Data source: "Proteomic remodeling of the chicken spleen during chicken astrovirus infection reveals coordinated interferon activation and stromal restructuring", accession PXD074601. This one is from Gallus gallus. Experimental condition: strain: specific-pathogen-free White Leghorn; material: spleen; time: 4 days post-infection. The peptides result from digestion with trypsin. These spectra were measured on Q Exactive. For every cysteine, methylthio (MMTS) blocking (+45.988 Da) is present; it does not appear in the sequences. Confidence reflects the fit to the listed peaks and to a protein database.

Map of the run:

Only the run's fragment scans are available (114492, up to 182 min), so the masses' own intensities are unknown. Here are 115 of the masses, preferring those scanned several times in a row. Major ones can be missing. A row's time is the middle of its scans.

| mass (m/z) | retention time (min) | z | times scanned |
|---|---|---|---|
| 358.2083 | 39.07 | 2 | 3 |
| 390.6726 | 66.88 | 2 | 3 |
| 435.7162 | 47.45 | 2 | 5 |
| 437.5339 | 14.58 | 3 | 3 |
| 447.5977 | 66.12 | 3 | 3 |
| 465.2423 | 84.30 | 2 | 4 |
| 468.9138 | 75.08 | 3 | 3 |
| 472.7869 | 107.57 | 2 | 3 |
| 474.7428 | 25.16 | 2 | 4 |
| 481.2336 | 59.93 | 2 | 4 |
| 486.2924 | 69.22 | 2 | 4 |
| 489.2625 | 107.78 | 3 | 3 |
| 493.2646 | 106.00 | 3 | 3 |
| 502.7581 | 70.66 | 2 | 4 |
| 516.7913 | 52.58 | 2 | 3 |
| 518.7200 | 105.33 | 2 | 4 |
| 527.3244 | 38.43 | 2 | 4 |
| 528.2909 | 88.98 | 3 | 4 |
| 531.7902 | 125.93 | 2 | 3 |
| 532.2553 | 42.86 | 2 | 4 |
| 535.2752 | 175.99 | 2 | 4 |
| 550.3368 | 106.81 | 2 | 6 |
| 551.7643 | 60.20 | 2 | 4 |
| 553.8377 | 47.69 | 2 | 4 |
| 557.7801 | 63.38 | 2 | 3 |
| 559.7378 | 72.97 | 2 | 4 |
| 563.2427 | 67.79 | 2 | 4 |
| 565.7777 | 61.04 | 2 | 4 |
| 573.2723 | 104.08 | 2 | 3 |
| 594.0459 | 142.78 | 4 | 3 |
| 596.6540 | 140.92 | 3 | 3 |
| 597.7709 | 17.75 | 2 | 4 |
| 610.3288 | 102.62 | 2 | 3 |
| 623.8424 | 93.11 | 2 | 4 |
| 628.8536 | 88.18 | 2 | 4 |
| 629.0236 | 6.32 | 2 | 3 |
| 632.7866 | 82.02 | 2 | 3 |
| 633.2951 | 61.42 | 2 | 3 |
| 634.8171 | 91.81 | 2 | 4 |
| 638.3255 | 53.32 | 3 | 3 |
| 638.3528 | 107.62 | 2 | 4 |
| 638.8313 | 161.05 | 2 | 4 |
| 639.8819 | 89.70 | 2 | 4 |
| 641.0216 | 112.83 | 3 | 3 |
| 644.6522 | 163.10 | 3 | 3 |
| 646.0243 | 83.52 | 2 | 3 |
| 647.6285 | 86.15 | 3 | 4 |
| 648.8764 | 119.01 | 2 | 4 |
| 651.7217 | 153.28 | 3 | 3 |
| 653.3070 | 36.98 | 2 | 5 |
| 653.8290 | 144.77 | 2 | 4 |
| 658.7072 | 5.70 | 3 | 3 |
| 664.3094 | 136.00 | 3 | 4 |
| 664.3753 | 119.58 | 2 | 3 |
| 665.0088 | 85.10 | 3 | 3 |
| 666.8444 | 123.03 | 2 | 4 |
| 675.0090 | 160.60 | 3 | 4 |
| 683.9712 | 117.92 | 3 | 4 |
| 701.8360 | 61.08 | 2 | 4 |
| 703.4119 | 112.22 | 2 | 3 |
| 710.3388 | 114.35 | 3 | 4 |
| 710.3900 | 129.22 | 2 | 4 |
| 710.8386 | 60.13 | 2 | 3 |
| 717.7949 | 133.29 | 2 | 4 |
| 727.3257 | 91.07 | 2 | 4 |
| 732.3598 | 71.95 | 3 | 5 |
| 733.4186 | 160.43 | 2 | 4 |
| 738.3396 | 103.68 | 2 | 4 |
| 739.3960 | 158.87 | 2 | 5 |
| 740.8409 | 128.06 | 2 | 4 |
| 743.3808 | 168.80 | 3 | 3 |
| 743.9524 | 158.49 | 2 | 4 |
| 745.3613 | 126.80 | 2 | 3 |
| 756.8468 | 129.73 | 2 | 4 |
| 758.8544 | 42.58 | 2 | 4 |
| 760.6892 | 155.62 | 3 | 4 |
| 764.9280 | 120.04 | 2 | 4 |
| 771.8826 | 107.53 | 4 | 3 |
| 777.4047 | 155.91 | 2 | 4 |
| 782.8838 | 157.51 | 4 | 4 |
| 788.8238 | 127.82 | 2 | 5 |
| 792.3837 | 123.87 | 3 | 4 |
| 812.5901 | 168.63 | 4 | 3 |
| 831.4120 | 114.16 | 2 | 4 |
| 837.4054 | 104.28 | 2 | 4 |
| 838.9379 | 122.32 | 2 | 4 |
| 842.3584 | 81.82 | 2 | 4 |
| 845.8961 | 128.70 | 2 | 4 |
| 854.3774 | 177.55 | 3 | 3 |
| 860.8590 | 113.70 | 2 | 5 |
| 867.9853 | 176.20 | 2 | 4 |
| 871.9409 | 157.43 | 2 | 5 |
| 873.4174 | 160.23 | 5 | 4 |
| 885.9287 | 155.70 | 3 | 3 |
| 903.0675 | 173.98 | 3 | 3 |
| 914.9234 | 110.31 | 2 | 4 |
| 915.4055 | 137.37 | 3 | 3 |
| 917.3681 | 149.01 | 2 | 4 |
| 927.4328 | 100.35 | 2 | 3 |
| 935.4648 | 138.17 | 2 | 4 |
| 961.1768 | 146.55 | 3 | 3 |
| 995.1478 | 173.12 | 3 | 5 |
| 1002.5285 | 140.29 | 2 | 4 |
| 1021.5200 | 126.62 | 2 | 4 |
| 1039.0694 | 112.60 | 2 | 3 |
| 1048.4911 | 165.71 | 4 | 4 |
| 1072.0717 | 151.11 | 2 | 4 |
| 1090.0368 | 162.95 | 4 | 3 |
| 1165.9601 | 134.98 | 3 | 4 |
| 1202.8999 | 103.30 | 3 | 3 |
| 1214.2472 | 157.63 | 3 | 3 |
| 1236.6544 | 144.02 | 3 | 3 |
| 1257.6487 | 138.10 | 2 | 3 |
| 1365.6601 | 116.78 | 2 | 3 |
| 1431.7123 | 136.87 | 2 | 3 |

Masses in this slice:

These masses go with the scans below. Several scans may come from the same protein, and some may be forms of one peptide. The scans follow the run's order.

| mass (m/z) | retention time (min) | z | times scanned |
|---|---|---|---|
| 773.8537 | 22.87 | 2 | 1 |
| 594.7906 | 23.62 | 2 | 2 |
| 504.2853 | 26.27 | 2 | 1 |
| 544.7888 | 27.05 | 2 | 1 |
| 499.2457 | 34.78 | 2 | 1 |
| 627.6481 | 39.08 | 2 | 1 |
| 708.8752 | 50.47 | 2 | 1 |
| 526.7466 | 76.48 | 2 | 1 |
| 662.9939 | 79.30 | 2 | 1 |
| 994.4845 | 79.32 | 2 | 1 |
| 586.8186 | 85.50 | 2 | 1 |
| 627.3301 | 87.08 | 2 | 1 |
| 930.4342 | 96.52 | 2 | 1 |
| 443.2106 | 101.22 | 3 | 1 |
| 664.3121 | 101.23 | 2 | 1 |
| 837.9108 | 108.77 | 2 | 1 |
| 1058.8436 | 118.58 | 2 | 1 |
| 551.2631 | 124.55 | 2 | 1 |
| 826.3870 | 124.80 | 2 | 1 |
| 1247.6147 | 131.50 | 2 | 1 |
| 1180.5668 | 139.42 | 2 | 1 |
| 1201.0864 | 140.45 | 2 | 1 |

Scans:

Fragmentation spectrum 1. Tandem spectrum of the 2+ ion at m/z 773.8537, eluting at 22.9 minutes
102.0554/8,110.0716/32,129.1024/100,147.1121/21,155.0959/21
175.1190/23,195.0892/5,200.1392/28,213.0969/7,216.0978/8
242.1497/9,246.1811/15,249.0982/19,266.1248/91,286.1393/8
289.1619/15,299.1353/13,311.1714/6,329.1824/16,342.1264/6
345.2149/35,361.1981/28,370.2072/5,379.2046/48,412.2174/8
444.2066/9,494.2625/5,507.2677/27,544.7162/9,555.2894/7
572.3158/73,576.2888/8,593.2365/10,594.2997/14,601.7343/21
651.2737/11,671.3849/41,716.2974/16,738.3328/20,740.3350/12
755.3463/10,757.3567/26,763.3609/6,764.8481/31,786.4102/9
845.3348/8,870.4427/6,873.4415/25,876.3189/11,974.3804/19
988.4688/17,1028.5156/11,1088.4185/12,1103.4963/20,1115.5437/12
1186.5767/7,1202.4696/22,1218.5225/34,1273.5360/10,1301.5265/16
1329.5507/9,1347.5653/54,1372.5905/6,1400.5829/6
Leading candidate: AKEDDDSDVPTAQR
Match probability: 0.99
Also possible: n/a
Source protein: C-Jun-amino-terminal kinase-interacting protein 4 (SPAG9, A0A8V1AMS4)
Annotated peaks:
102.0554 immonium E
175.1190 y1
200.1392 b2
311.1714 b3-H2O
329.1824 b3
444.2066 b4
555.2894 y5-NH3
572.3158 y5
671.3849 y6
738.3328 y13++
764.8481 precursor-H2O++
786.4102 y7
873.4415 y8
876.3189 b8
988.4688 y9
1103.4963 y10
1218.5225 y11
1329.5507 y12-H2O
1347.5653 y12
1372.5905 b13

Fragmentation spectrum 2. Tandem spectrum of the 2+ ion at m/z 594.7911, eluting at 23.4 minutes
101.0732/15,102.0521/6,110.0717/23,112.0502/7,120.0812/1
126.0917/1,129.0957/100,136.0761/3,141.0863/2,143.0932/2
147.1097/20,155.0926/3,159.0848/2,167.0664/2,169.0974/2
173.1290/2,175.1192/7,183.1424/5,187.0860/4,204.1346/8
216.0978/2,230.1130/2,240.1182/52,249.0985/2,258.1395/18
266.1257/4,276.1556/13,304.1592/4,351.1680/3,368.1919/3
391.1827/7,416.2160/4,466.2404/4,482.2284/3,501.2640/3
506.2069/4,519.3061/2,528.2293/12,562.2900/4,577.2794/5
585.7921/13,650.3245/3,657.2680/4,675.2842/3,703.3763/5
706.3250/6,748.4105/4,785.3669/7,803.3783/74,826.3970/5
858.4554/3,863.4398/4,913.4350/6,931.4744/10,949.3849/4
Leading candidate: [+42.0106]-SQKPLSDDEK
Match probability: 0.99
Also possible: n/a
Source protein: Myosin-11 (MYH11, P10587)
Annotated peaks:
230.1130 a2
276.1556 y2
368.1919 b3-H2O
391.1827 y3
466.2404 y8++
506.2069 y4
528.2293 int. PLSDD
657.2680 int. PLSDDE
706.3250 y6
785.3669 y7-H2O
803.3783 y7
913.4350 b8
931.4744 y8

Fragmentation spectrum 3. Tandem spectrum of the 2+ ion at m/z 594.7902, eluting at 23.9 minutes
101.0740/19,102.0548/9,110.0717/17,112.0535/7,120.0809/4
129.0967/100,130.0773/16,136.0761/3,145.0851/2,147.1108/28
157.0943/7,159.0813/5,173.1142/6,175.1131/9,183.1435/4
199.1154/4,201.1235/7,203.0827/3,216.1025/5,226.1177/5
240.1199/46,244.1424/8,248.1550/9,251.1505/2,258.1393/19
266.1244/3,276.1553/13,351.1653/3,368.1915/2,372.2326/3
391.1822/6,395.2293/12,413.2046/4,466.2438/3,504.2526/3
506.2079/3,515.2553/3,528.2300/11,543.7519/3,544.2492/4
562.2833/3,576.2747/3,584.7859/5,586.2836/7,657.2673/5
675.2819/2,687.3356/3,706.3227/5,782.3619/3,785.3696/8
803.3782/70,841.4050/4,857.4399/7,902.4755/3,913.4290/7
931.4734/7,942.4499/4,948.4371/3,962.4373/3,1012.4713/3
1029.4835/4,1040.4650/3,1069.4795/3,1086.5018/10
The same precursor as scan 2. Shared peaks include scan 2's b8, y2, y3, y4, y6, y7, y8 and y8++.
Leading candidate: [+42.0106]-SQKPLSDDEK
Match probability: 0.99
Also possible: n/a
Source protein: Myosin-11 (MYH11, P10587)
Annotated peaks:
102.0548 a1
147.1108 y1
276.1553 y2
368.1915 b3-H2O
391.1822 y3
413.2046 int. PLSD
466.2438 y8++
506.2079 y4
528.2300 int. PLSDD
586.2836 precursor-NH3++
706.3227 y6
785.3696 y7-H2O
803.3782 y7
913.4290 b8
931.4734 y8

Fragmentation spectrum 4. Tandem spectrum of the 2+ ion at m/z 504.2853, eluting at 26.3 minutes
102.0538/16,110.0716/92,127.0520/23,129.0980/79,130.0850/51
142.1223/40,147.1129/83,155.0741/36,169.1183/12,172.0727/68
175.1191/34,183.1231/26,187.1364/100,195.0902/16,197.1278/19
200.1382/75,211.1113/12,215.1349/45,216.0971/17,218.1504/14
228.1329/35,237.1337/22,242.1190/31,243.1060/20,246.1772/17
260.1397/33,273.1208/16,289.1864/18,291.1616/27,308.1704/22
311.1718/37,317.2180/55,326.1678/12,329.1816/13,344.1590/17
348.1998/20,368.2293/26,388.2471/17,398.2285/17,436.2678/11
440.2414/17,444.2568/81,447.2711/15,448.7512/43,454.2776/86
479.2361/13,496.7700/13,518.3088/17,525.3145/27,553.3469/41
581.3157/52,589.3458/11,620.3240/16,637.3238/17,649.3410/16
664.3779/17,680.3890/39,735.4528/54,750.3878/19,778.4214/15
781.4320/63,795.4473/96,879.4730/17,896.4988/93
Leading candidate: GNTPLHVAAK
Match probability: 0.99
Also possible: n/a
Source protein: p95-APP2 (p95-APP2, Q9DE64)
Annotated peaks:
110.0716 immonium H
130.0850 y1-NH3
147.1129 y1
172.0727 b2
200.1382 y2-H2O
218.1504 y2
273.1208 b3
289.1864 y3
308.1704 int. HVA
368.2293 y7++
447.2711 int. PLHV
518.3088 int. PLHVA
525.3145 y5
589.3458 int. PLHVAA
620.3240 b6
735.4528 y7

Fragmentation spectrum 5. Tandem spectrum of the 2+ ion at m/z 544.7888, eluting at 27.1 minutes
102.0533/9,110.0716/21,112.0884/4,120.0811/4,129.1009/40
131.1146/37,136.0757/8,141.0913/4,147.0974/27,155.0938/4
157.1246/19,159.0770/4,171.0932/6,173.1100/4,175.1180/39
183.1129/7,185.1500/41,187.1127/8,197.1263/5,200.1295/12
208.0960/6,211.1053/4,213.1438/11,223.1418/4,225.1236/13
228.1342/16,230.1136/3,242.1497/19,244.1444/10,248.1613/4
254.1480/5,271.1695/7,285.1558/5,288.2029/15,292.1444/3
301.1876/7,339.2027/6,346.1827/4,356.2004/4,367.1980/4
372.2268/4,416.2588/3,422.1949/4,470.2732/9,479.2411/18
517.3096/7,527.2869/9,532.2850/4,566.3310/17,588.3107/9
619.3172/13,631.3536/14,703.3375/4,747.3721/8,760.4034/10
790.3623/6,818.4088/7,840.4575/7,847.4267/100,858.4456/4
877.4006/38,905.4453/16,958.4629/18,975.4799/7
Leading candidate: LQSENTQIR
Match probability: 0.99
Also possible: n/a
Source protein: a variant or close relative of p95-APP2 (p95-APP2, Q9DE64)
Annotated peaks:
112.0884 immonium R-NH3
175.1180 y1
225.1236 b2-NH3
242.1497 b2
288.2029 y2
301.1876 a3
416.2588 y3
479.2411 y8-H2O++
517.3096 y4
631.3536 y5
760.4034 y6
847.4267 y7
958.4629 y8-NH3
975.4799 y8

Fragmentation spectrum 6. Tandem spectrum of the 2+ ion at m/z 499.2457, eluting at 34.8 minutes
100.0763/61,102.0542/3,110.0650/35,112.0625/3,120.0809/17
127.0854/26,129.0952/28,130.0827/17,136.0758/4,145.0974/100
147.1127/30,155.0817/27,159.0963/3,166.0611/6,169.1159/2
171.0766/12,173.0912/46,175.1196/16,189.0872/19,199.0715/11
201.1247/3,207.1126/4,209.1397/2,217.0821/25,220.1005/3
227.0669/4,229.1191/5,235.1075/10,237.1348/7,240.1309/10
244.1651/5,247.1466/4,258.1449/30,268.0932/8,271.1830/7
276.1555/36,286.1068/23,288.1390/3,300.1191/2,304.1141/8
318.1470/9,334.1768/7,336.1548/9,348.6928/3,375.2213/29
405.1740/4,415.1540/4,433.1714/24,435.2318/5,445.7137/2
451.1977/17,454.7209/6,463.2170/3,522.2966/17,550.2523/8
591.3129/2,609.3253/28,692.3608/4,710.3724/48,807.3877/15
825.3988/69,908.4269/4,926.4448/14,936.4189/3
Leading candidate: ATDTSFVEK
Match probability: 0.99
Also possible: n/a
Source protein: Myosin-11 (MYH11, P10587)
Annotated peaks:
102.0542 immonium E
120.0809 immonium F
145.0974 a2
147.1127 y1
155.0817 b2-H2O
171.0766 int. TS-H2O
173.0912 b2
189.0872 int. TS
199.0715 int. TD-H2O
201.1247 int. VE-CO
207.1126 int. SF-CO
217.0821 int. TD
229.1191 int. VE
235.1075 int. SF
247.1466 int. FV
258.1449 y2-H2O
276.1555 y2
304.1141 int. DTS
318.1470 int. TSF-H2O
334.1768 int. SFV
336.1548 int. TSF
375.2213 y3
454.7209 y8-H2O++
463.2170 int. SFVE
522.2966 y4
591.3129 y5-H2O
609.3253 y5
692.3608 y6-H2O
710.3724 y6
807.3877 y7-H2O
825.3988 y7
908.4269 y8-H2O
926.4448 y8

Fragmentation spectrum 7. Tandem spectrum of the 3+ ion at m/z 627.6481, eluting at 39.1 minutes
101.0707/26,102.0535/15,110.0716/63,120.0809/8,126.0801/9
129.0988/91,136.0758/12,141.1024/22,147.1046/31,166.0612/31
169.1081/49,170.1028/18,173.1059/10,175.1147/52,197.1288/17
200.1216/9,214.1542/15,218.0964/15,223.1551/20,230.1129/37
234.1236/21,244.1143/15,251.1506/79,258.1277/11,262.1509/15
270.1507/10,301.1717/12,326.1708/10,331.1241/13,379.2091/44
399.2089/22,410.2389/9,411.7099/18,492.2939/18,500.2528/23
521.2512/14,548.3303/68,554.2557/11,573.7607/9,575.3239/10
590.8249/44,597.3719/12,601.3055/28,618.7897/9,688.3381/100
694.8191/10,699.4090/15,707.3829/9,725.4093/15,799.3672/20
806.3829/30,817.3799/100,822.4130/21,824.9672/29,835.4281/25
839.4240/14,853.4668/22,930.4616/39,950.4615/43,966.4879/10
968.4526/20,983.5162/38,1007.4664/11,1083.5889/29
Leading candidate: LHQLTGGDQLESTTHSR isolated at M+1
Match probability: 0.99
Also possible: n/a
Source protein: C-Jun-amino-terminal kinase-interacting protein 4 (SPAG9, A0A8V1AMS4)
Annotated peaks:
101.0707 immonium Q
102.0535 immonium E
110.0716 immonium H
126.0801 b2++
223.1551 a2
251.1506 b2
262.1509 y2
331.1241 int. TGGD
379.2091 b3
399.2089 y3
411.7099 b8++
492.2939 b4
500.2528 y4
521.2512 y9-NH3++
575.3239 b5-H2O
601.3055 y5
688.3381 y6
694.8191 y13++
707.3829 b7
799.3672 y7-H2O
806.3829 y15-H2O++
817.3799 y7
822.4130 b8
930.4616 y8
950.4615 b9

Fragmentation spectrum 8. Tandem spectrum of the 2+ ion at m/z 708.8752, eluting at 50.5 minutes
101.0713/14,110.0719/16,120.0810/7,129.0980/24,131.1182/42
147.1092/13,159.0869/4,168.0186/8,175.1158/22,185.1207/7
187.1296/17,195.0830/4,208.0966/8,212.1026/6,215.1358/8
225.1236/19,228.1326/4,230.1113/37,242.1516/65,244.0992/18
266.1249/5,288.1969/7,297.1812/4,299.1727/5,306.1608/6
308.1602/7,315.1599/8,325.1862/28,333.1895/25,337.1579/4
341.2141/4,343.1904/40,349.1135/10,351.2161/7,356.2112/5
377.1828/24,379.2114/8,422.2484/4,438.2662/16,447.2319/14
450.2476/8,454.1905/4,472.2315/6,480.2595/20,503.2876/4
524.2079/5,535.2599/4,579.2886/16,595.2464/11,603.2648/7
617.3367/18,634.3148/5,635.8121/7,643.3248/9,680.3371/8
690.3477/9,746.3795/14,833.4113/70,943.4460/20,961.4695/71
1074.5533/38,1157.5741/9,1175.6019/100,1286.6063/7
Leading candidate: LQTLQSENTNLR
Match probability: 0.99
Also possible: n/a
Source protein: p95-APP2 (p95-APP2, Q9DE64)
Annotated peaks:
101.0713 immonium Q
212.1026 int. QT-H2O
225.1236 b2-NH3
228.1326 int. NL
230.1113 int. QT
242.1516 b2
325.1862 b3-H2O
438.2662 b4-H2O
472.2315 y8-H2O++
617.3367 y5
643.3248 y11-H2O++
746.3795 y6
833.4113 y7
961.4695 y8
1074.5533 y9
1175.6019 y10

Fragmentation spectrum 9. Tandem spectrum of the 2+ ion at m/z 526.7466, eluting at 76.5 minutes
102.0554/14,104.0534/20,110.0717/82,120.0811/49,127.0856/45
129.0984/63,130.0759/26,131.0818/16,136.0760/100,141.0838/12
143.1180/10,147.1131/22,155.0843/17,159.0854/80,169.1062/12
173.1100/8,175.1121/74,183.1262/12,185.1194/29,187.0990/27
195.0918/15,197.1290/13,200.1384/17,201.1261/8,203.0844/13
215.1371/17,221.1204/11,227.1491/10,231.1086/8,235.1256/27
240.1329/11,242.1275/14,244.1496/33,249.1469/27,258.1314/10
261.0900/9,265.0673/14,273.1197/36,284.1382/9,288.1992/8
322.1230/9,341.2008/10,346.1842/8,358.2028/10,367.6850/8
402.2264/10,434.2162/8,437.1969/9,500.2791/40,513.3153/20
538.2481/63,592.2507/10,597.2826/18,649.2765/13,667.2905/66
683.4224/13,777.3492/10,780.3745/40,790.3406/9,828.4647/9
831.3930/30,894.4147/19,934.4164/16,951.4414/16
Leading candidate: TGNLETCLR
Match probability: 0.99
Also possible: n/a
Source protein: p95-APP2 (p95-APP2, Q9DE64)
Annotated peaks:
102.0554 immonium E
131.0818 a2
273.1197 b3
288.1992 y2
437.1969 y3
538.2481 y4
649.2765 y5-H2O
667.2905 y5
780.3745 y6
894.4147 y7
934.4164 y8-NH3
951.4414 y8

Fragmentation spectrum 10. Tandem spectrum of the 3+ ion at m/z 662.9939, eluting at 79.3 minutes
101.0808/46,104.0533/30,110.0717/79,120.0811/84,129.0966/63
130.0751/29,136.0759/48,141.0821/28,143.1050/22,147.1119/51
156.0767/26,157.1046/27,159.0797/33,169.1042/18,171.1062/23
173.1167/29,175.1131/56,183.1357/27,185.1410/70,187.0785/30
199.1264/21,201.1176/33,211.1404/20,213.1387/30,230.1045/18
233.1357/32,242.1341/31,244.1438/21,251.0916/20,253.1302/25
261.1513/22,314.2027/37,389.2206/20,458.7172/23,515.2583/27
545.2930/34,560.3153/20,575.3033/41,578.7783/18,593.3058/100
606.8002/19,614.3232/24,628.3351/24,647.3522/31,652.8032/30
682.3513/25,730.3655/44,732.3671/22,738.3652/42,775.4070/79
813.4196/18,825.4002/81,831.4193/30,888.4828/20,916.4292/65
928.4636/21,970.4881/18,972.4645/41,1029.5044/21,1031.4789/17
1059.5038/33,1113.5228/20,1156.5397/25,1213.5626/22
Leading candidate: KDTSITQGPSFSYGELEK
Match probability: 0.99
Also possible: n/a
Source protein: Myosin-11 (MYH11, P10587)
Annotated peaks:
120.0811 immonium F
136.0759 immonium Y
147.1119 y1
545.2930 b5
575.3033 y5
578.7783 y10++
628.3351 b6-H2O
738.3652 y6
813.4196 b8-H2O
825.4002 y7
831.4193 b8
928.4636 b9
972.4645 y8
1059.5038 y9
1156.5397 y10
1213.5626 y11

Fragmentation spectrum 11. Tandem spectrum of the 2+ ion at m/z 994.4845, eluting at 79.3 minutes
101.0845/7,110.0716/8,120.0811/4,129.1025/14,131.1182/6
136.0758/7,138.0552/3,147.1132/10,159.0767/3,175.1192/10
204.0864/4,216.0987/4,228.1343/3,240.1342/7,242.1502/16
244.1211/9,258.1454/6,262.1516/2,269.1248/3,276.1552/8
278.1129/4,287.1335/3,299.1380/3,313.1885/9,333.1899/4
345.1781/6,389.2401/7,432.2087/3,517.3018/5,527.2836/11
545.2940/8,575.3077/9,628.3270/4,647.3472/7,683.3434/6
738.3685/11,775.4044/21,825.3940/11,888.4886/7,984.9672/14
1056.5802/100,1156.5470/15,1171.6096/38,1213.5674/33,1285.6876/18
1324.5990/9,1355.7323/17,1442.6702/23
Leading candidate: KDTSITQGPSFSYGELEK isolated at M+1
Match probability: 0.99
Also possible: n/a
Source protein: Myosin-11 (MYH11, P10587)
Annotated peaks:
120.0811 immonium F
129.1025 y1-H2O
136.0758 immonium Y
147.1132 y1
258.1454 y2-H2O
269.1248 int. TQG-H2O
276.1552 y2
287.1335 int. TQG
345.1781 b3
389.2401 y3
432.2087 b4
517.3018 a5
527.2836 b5-H2O
545.2940 b5
575.3077 y5
628.3270 b6-H2O
738.3685 y6
825.3940 y7
984.9672 precursor-H2O++
1156.5470 y10
1213.5674 y11
1324.5990 y12-NH3
1442.6702 y13

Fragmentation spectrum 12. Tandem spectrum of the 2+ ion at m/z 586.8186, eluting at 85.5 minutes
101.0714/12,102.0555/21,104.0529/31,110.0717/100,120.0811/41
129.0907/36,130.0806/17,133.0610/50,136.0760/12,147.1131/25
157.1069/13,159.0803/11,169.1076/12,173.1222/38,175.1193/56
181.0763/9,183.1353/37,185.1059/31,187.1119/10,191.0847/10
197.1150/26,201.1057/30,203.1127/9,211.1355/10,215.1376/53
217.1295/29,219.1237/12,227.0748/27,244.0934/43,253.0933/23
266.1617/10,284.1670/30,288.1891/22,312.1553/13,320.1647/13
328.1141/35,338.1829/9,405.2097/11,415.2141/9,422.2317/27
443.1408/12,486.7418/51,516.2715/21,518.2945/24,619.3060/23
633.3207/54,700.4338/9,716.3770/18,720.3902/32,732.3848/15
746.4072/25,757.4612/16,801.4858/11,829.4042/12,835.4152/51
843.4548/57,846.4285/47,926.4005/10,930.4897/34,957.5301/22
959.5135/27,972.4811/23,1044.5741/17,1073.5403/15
Leading candidate: VNINLSDELR
Match probability: 0.90
Also possible: n/a
Source protein: p95-APP2 (p95-APP2, Q9DE64)
Annotated peaks:
102.0555 immonium E
157.1069 y1-H2O
175.1193 y1
415.2141 y7-NH3++
619.3060 y5
732.3848 y6
829.4042 y7-NH3
846.4285 y7
959.5135 y8
1073.5403 y9

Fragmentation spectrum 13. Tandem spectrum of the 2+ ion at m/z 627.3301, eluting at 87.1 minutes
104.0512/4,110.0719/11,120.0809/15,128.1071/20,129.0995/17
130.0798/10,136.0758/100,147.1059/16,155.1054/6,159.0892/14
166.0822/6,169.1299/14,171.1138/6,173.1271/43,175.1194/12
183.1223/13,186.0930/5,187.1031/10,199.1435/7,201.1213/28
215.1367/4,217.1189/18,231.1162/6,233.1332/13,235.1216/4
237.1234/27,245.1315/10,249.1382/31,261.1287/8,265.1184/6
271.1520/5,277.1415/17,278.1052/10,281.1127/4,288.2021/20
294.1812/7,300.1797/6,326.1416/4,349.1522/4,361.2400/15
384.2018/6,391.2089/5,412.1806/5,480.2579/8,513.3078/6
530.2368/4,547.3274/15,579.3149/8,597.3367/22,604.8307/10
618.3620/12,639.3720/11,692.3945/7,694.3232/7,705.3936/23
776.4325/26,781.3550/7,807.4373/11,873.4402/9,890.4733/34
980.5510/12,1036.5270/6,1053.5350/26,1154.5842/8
Leading candidate: VTYNASAWLTK
Match probability: 0.99
Also possible: n/a
Source protein: Myosin-11 (MYH11, P10587)
Annotated peaks:
136.0758 immonium Y
159.0892 immonium W
173.1271 a2
201.1213 b2
237.1234 int. TY-CO
265.1184 int. TY
349.1522 int. YNA
361.2400 y3
547.3274 y4
618.3620 y5
705.3936 y6
776.4325 y7
873.4402 y8-NH3
890.4733 y8
1053.5350 y9
1154.5842 y10

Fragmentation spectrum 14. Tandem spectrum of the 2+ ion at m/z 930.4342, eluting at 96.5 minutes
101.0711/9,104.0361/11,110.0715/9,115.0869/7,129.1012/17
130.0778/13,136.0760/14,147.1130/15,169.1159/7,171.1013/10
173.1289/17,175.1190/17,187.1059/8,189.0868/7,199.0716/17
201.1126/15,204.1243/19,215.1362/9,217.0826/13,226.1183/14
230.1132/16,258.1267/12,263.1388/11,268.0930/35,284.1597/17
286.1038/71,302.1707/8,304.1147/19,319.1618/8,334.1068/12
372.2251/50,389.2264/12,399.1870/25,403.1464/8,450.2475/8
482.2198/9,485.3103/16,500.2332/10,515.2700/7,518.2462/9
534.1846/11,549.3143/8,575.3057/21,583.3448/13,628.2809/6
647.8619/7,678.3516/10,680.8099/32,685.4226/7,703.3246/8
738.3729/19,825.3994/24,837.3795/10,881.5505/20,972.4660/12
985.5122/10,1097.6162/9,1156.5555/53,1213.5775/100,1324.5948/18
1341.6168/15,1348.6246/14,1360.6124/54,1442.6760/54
Leading candidate: DTSITQGPSFSYGELEK isolated at M+1
Match probability: 0.90
Also possible: n/a
Source protein: Myosin-11 (MYH11, P10587)
Annotated peaks:
101.0711 immonium Q
129.1012 y1-H2O
136.0760 immonium Y
147.1130 y1
189.0868 a2
199.0716 b2-H2O
217.0826 b2
230.1132 int. TQ
284.1597 int. TSI-H2O
286.1038 b3-H2O
302.1707 int. TSI
304.1147 b3
399.1870 b4-H2O
500.2332 b5-H2O
518.2462 b5
575.3057 y5
703.3246 b7
738.3729 y6
825.3994 y7
972.4660 y8
1156.5555 y10
1213.5775 y11
1442.6760 y13

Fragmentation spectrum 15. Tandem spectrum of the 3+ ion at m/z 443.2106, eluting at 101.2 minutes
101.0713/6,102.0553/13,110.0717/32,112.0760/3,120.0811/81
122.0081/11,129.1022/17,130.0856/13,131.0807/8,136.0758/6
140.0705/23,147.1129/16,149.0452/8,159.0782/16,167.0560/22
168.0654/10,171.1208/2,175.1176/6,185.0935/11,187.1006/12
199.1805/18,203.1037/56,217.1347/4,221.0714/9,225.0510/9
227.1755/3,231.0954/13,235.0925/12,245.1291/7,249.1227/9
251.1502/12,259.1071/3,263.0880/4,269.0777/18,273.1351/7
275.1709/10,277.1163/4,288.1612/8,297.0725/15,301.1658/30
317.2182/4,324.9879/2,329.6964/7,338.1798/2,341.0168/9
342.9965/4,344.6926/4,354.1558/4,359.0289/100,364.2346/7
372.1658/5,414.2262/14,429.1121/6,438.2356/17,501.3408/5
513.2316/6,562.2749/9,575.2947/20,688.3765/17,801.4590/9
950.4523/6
Leading candidate: TEFCILHYAGK
Match probability: 0.99
Also possible: n/a
Source protein: Myosin-11 (MYH11, P10587)
Annotated peaks:
102.0553 immonium E
110.0717 immonium H
120.0811 immonium F
129.1022 y1-H2O
130.0856 y1-NH3
136.0758 immonium Y
147.1129 y1
203.1037 a2
231.0954 b2
275.1709 y3
344.6926 y6++
364.2346 int. ILH
372.1658 int. HYA
438.2356 y4
513.2316 int. CILH
575.2947 y5
688.3765 y6
801.4590 y7
950.4523 y8

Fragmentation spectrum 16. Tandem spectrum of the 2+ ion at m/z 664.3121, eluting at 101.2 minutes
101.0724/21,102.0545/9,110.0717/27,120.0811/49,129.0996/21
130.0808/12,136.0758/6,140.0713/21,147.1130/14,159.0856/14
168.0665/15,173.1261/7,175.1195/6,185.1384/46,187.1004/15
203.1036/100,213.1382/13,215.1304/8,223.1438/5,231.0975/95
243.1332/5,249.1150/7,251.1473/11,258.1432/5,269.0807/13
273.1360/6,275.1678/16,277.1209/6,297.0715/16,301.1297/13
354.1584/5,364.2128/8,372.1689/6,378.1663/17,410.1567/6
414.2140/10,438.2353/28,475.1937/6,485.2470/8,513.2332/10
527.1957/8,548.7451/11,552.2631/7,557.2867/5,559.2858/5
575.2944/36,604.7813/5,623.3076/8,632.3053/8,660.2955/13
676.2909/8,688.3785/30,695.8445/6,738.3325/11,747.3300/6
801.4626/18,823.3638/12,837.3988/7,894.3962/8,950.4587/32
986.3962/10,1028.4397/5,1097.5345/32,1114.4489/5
Same neutral mass as scan 15, in a different charge state and at about the same time. Shared peaks include scan 15's b2, y1, y4, y5, y6, y7 and y8.
Leading candidate: TEFCILHYAGK
Match probability: 0.99
Also possible: n/a
Source protein: Myosin-11 (MYH11, P10587)
Annotated peaks:
102.0545 immonium E
110.0717 immonium H
120.0811 immonium F
136.0758 immonium Y
147.1130 y1
203.1036 a2
231.0975 b2
258.1432 y3-NH3
273.1360 int. HY-CO
277.1209 int. EF
297.0715 int. FC
301.1297 int. HY
372.1689 int. HYA
378.1663 b3
410.1567 int. FCI
414.2140 int. LHY
438.2353 y4
513.2332 int. CILH
575.2944 y5
604.7813 y10-H2O++
688.3785 y6
801.4626 y7
950.4587 y8
1097.5345 y9
Looks chimeric with: LVQCVDAFEEK, 2+, precursor 663.81. Ions: y4 552.2631, y5 623.3076, y6 738.3325, y7 837.3988, y8 986.3962, y9 1114.4489

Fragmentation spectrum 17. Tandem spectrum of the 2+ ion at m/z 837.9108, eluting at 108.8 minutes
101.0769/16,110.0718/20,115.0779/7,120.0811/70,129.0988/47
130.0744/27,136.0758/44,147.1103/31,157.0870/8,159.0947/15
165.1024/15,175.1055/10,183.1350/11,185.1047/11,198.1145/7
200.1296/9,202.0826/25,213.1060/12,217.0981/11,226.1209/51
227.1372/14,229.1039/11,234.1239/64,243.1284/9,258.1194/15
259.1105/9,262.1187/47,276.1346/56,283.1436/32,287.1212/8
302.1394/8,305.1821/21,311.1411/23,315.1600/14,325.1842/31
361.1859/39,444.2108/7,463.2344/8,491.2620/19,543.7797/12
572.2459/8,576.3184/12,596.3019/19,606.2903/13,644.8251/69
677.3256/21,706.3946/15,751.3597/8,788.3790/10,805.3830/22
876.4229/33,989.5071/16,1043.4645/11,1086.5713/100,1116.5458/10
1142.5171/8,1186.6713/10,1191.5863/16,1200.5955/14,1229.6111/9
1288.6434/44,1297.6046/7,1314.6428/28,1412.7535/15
Leading candidate: NFVNNPLAQADWSAK
Match probability: 0.90
Also possible: n/a
Source protein: Myosin-11 (MYH11, P10587)
Annotated peaks:
120.0811 immonium F
147.1103 y1
234.1239 a2
262.1187 b2
305.1821 y3
361.1859 b3
491.2620 y4
543.7797 y10++
572.2459 b5-NH3
596.3019 int. PLAQAD
606.2903 y5
677.3256 y6
805.3830 y7
876.4229 y8
989.5071 y9
1200.5955 y11
1297.6046 y12-NH3
1314.6428 y12

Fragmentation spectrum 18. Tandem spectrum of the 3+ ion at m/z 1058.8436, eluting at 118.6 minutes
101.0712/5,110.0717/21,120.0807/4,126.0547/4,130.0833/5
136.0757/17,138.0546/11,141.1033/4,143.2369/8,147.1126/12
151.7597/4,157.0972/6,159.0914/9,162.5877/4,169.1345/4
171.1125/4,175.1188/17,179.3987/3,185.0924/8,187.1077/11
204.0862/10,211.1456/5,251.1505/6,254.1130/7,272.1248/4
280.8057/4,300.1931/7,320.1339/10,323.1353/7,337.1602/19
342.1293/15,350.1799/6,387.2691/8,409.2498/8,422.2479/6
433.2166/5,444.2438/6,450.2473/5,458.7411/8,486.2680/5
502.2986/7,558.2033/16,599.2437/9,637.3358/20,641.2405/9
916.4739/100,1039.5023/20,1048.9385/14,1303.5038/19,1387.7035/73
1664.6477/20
Leading candidate: SVIWQGEGSIPEDTDTAPSSSLPSTEDVIR isolated at M+1
Match probability: 0.90
Also possible: n/a
Source protein: p95-APP2 (p95-APP2, Q9DE64)
Annotated peaks:
101.0712 immonium Q
157.0972 int. PS-CO
159.0914 immonium W
175.1188 y1
185.0924 int. PS
187.1077 b2
211.1456 int. IP
254.1130 int. PSS-H2O
272.1248 int. PSS
300.1931 b3
342.1293 int. PED
387.2691 y3
458.7411 y8++
486.2680 b4
502.2986 y4
558.2033 int. PEDTD
916.4739 y8
1387.7035 y13

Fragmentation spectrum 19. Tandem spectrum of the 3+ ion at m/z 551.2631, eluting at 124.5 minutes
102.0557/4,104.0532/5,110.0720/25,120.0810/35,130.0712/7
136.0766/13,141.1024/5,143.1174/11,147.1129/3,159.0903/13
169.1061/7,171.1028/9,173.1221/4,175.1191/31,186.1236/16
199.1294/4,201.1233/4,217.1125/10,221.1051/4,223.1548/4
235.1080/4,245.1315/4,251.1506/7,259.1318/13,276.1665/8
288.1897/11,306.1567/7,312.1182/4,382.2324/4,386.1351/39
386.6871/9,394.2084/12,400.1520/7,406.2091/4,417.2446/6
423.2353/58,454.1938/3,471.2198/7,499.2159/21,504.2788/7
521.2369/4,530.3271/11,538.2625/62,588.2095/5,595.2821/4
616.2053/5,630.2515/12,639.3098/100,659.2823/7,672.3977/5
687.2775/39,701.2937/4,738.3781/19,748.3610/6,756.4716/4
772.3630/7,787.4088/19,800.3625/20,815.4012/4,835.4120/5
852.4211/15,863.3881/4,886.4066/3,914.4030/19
Leading candidate: VCHLMGINVTDFTR
Match probability: 0.99
Also possible: n/a
Source protein: Myosin-11 (MYH11, P10587)
Annotated peaks:
104.0532 immonium M
110.0720 immonium H
120.0810 immonium F
175.1191 y1
201.1233 int. VT
223.1548 int. HL-CO
245.1315 int. LM
251.1506 int. HL
276.1665 y2
386.1351 b3
406.2091 y3-NH3
423.2353 y3
471.2198 a4
499.2159 b4
521.2369 y4-NH3
538.2625 y4
630.2515 b5
639.3098 y5
659.2823 a6
687.2775 b6
738.3781 y6
772.3630 a7
800.3625 b7
852.4211 y7
886.4066 a8
914.4030 b8

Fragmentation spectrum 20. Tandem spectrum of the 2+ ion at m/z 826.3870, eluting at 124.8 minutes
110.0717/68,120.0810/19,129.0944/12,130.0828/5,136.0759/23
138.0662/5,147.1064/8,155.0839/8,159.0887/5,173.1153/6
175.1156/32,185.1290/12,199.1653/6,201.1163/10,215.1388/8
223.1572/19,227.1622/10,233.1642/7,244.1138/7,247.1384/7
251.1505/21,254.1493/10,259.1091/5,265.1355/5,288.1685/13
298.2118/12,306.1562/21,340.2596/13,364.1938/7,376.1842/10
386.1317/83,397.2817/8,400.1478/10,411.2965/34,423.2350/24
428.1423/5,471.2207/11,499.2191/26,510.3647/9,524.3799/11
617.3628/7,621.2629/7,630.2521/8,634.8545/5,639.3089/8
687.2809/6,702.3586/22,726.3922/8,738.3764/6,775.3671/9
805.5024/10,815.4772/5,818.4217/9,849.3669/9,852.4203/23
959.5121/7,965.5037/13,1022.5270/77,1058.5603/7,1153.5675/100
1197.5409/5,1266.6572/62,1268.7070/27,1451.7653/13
The same neutral mass as scan 19, in a different charge state and at about the same time. Recurring here: scan 19's b3, b4, b5, b6, y3, y5, y6 and y7.
Leading candidate: VCHLMGINVTDFTR
Match probability: 0.90
Also possible: n/a
Source protein: Myosin-11 (MYH11, P10587)
Annotated peaks:
110.0717 immonium H
120.0810 immonium F
223.1572 int. HL-CO
251.1505 int. HL
386.1317 b3
400.1478 int. CHL
423.2350 y3
471.2207 a4
499.2191 b4
630.2521 b5
639.3089 y5
687.2809 b6
702.3586 y12++
738.3764 y6
852.4203 y7
965.5037 y8
1022.5270 y9
1153.5675 y10
1266.6572 y11

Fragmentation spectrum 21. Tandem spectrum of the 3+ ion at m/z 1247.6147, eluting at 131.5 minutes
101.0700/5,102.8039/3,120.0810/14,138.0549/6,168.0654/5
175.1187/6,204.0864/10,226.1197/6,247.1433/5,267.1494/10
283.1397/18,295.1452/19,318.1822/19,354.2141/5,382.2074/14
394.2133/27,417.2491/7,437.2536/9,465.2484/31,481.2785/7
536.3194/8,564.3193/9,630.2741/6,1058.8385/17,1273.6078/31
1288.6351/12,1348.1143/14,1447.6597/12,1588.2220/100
Leading candidate: FFVAVPGQVVCPQGSGGTELTSDKPAQESFSQGPLK isolated at M+2
Match probability: 0.60
Also possible: n/a
Source protein: C-Jun-amino-terminal kinase-interacting protein 4 (SPAG9, A0A8V1AMS4), if the peptide is right
Annotated peaks:
101.0700 immonium Q
120.0810 immonium F
267.1494 a2
283.1397 int. PGQ
295.1452 b2
318.1822 int. FVA
382.2074 int. VPGQ
394.2133 b3
417.2491 int. FVAV
437.2536 a4
465.2484 b4
481.2785 int. PGQVV
536.3194 a5
564.3193 b5
630.2741 int. PGQVVC
1273.6078 y25++
1288.6351 y12
1348.1143 y26++

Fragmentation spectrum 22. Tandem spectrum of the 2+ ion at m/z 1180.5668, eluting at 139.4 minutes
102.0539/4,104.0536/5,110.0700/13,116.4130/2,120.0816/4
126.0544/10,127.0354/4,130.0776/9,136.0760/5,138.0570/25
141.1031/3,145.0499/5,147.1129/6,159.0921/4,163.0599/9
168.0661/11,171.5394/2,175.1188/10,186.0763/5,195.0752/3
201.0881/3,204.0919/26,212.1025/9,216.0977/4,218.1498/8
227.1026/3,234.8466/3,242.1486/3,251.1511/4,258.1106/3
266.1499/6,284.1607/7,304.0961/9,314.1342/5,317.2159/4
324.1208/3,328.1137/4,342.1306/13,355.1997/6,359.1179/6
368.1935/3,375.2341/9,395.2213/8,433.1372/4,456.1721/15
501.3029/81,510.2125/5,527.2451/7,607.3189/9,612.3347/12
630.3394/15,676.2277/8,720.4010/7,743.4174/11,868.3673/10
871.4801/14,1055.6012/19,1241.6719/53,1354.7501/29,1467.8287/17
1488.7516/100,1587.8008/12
Leading candidate: MGDEGGESELLGEALQLEPSVAK isolated at M+1
Match probability: 0.99
Also possible: n/a
Source protein: C-Jun-amino-terminal kinase-interacting protein 4 (SPAG9, A0A8V1AMS4)
Annotated peaks:
102.0539 immonium E
104.0536 immonium M
147.1129 y1
201.0881 int. EA
218.1498 y2
227.1026 int. EP
242.1486 int. LQ
266.1499 int. PSV-H2O
284.1607 int. PSV
304.0961 b3
314.1342 int. EPS
317.2159 y3
359.1179 int. GDEG
433.1372 b4
501.3029 y5
612.3347 y6-H2O
630.3394 y6
676.2277 b7
743.4174 y7
871.4801 y8
1055.6012 y10
1241.6719 y12
1354.7501 y13
1467.8287 y14

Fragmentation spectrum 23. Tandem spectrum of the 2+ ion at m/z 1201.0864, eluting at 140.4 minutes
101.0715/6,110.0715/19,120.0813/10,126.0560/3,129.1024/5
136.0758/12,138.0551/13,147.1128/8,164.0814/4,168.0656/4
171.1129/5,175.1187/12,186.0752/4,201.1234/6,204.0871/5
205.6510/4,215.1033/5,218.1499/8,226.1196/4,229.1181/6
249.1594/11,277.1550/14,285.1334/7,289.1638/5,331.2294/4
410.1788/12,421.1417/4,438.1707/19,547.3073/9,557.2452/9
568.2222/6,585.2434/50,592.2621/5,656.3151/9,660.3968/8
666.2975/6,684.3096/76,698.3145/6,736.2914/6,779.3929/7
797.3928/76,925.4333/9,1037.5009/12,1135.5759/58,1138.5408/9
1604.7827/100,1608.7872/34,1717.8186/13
Leading candidate: N[+0.9840]GQHFVIPQMADSSLDLSELAK
Match probability: 0.75
Also possible: n/a
Source protein: p95-APP2 (p95-APP2, Q9DE64), if the peptide is right
Annotated peaks:
101.0715 immonium Q
110.0715 immonium H
120.0813 immonium F
129.1024 y1-H2O
147.1128 y1
201.1234 y2-NH3
218.1499 y2
226.1196 int. PQ
229.1181 int. LD
285.1334 int. HF
410.1788 a4
421.1417 b4-NH3
438.1707 b4
547.3073 y5
557.2452 a5
585.2434 b5
656.3151 a6
660.3968 y6
666.2975 b6-H2O
684.3096 b6
797.3928 b7
1604.7827 y15

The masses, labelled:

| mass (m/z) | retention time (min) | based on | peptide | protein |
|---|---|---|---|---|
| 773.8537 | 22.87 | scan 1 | AKEDDDSDVPTAQR | SPAG9 |
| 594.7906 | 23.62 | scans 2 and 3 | [+42.0106]-SQKPLSDDEK | MYH11 |
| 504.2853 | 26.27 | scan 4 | GNTPLHVAAK | p95-APP2 |
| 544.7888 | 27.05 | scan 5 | LQSENTQIR | a variant or close relative of p95-APP2 |
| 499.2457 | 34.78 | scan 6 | ATDTSFVEK | MYH11 |
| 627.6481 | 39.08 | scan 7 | LHQLTGGDQLESTTHSR isolated at M+1 | SPAG9 |
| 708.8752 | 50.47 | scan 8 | LQTLQSENTNLR | p95-APP2 |
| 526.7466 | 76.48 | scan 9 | TGNLETCLR | p95-APP2 |
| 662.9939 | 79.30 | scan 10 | KDTSITQGPSFSYGELEK | MYH11 |
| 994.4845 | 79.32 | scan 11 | KDTSITQGPSFSYGELEK isolated at M+1 | MYH11 |
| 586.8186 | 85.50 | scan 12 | VNINLSDELR | p95-APP2 |
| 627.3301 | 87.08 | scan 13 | VTYNASAWLTK | MYH11 |
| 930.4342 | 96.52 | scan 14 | DTSITQGPSFSYGELEK isolated at M+1 | MYH11 |
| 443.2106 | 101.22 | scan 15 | TEFCILHYAGK | MYH11 |
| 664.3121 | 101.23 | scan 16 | TEFCILHYAGK | MYH11 |
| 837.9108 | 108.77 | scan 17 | NFVNNPLAQADWSAK | MYH11 |
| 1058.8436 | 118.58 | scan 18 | SVIWQGEGSIPEDTDTAPSSSLPSTEDVIR isolated at M+1 | p95-APP2 |
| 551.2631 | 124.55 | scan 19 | VCHLMGINVTDFTR | MYH11 |
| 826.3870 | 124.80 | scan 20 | VCHLMGINVTDFTR | MYH11 |
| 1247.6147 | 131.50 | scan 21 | FFVAVPGQVVCPQGSGGTELTSDKPAQESFSQGPLK isolated at M+2 (uncertain) | SPAG9, if the peptide is right |
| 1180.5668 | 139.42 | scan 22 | MGDEGGESELLGEALQLEPSVAK isolated at M+1 | SPAG9 |
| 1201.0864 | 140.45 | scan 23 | N[+0.9840]GQHFVIPQMADSSLDLSELAK (uncertain) | p95-APP2, if the peptide is right |

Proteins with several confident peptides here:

- Scans 1, 7 and 22: 3 peptides of C-Jun-amino-terminal kinase-interacting protein 4 (SPAG9, A0A8V1AMS4). These scans cover residues 191-207, 487-500 and 1280-1302 of its 1318 residues. Scan 21 may belong here too.
- Scans 2, 3, 6, 10, 11, 13, 14, 15, 16, 17, 19 and 20: 8 peptides of Myosin-11 (MYH11, P10587). These scans cover residues 2-11, 18-32, 205-222, 387-400, 550-558 and 579-600 of its 1979 residues.
- Scans 4, 5, 8, 9, 12 and 18: 6 peptides of p95-APP2 (p95-APP2, Q9DE64) or of its close relatives. Scan 23 may belong here too.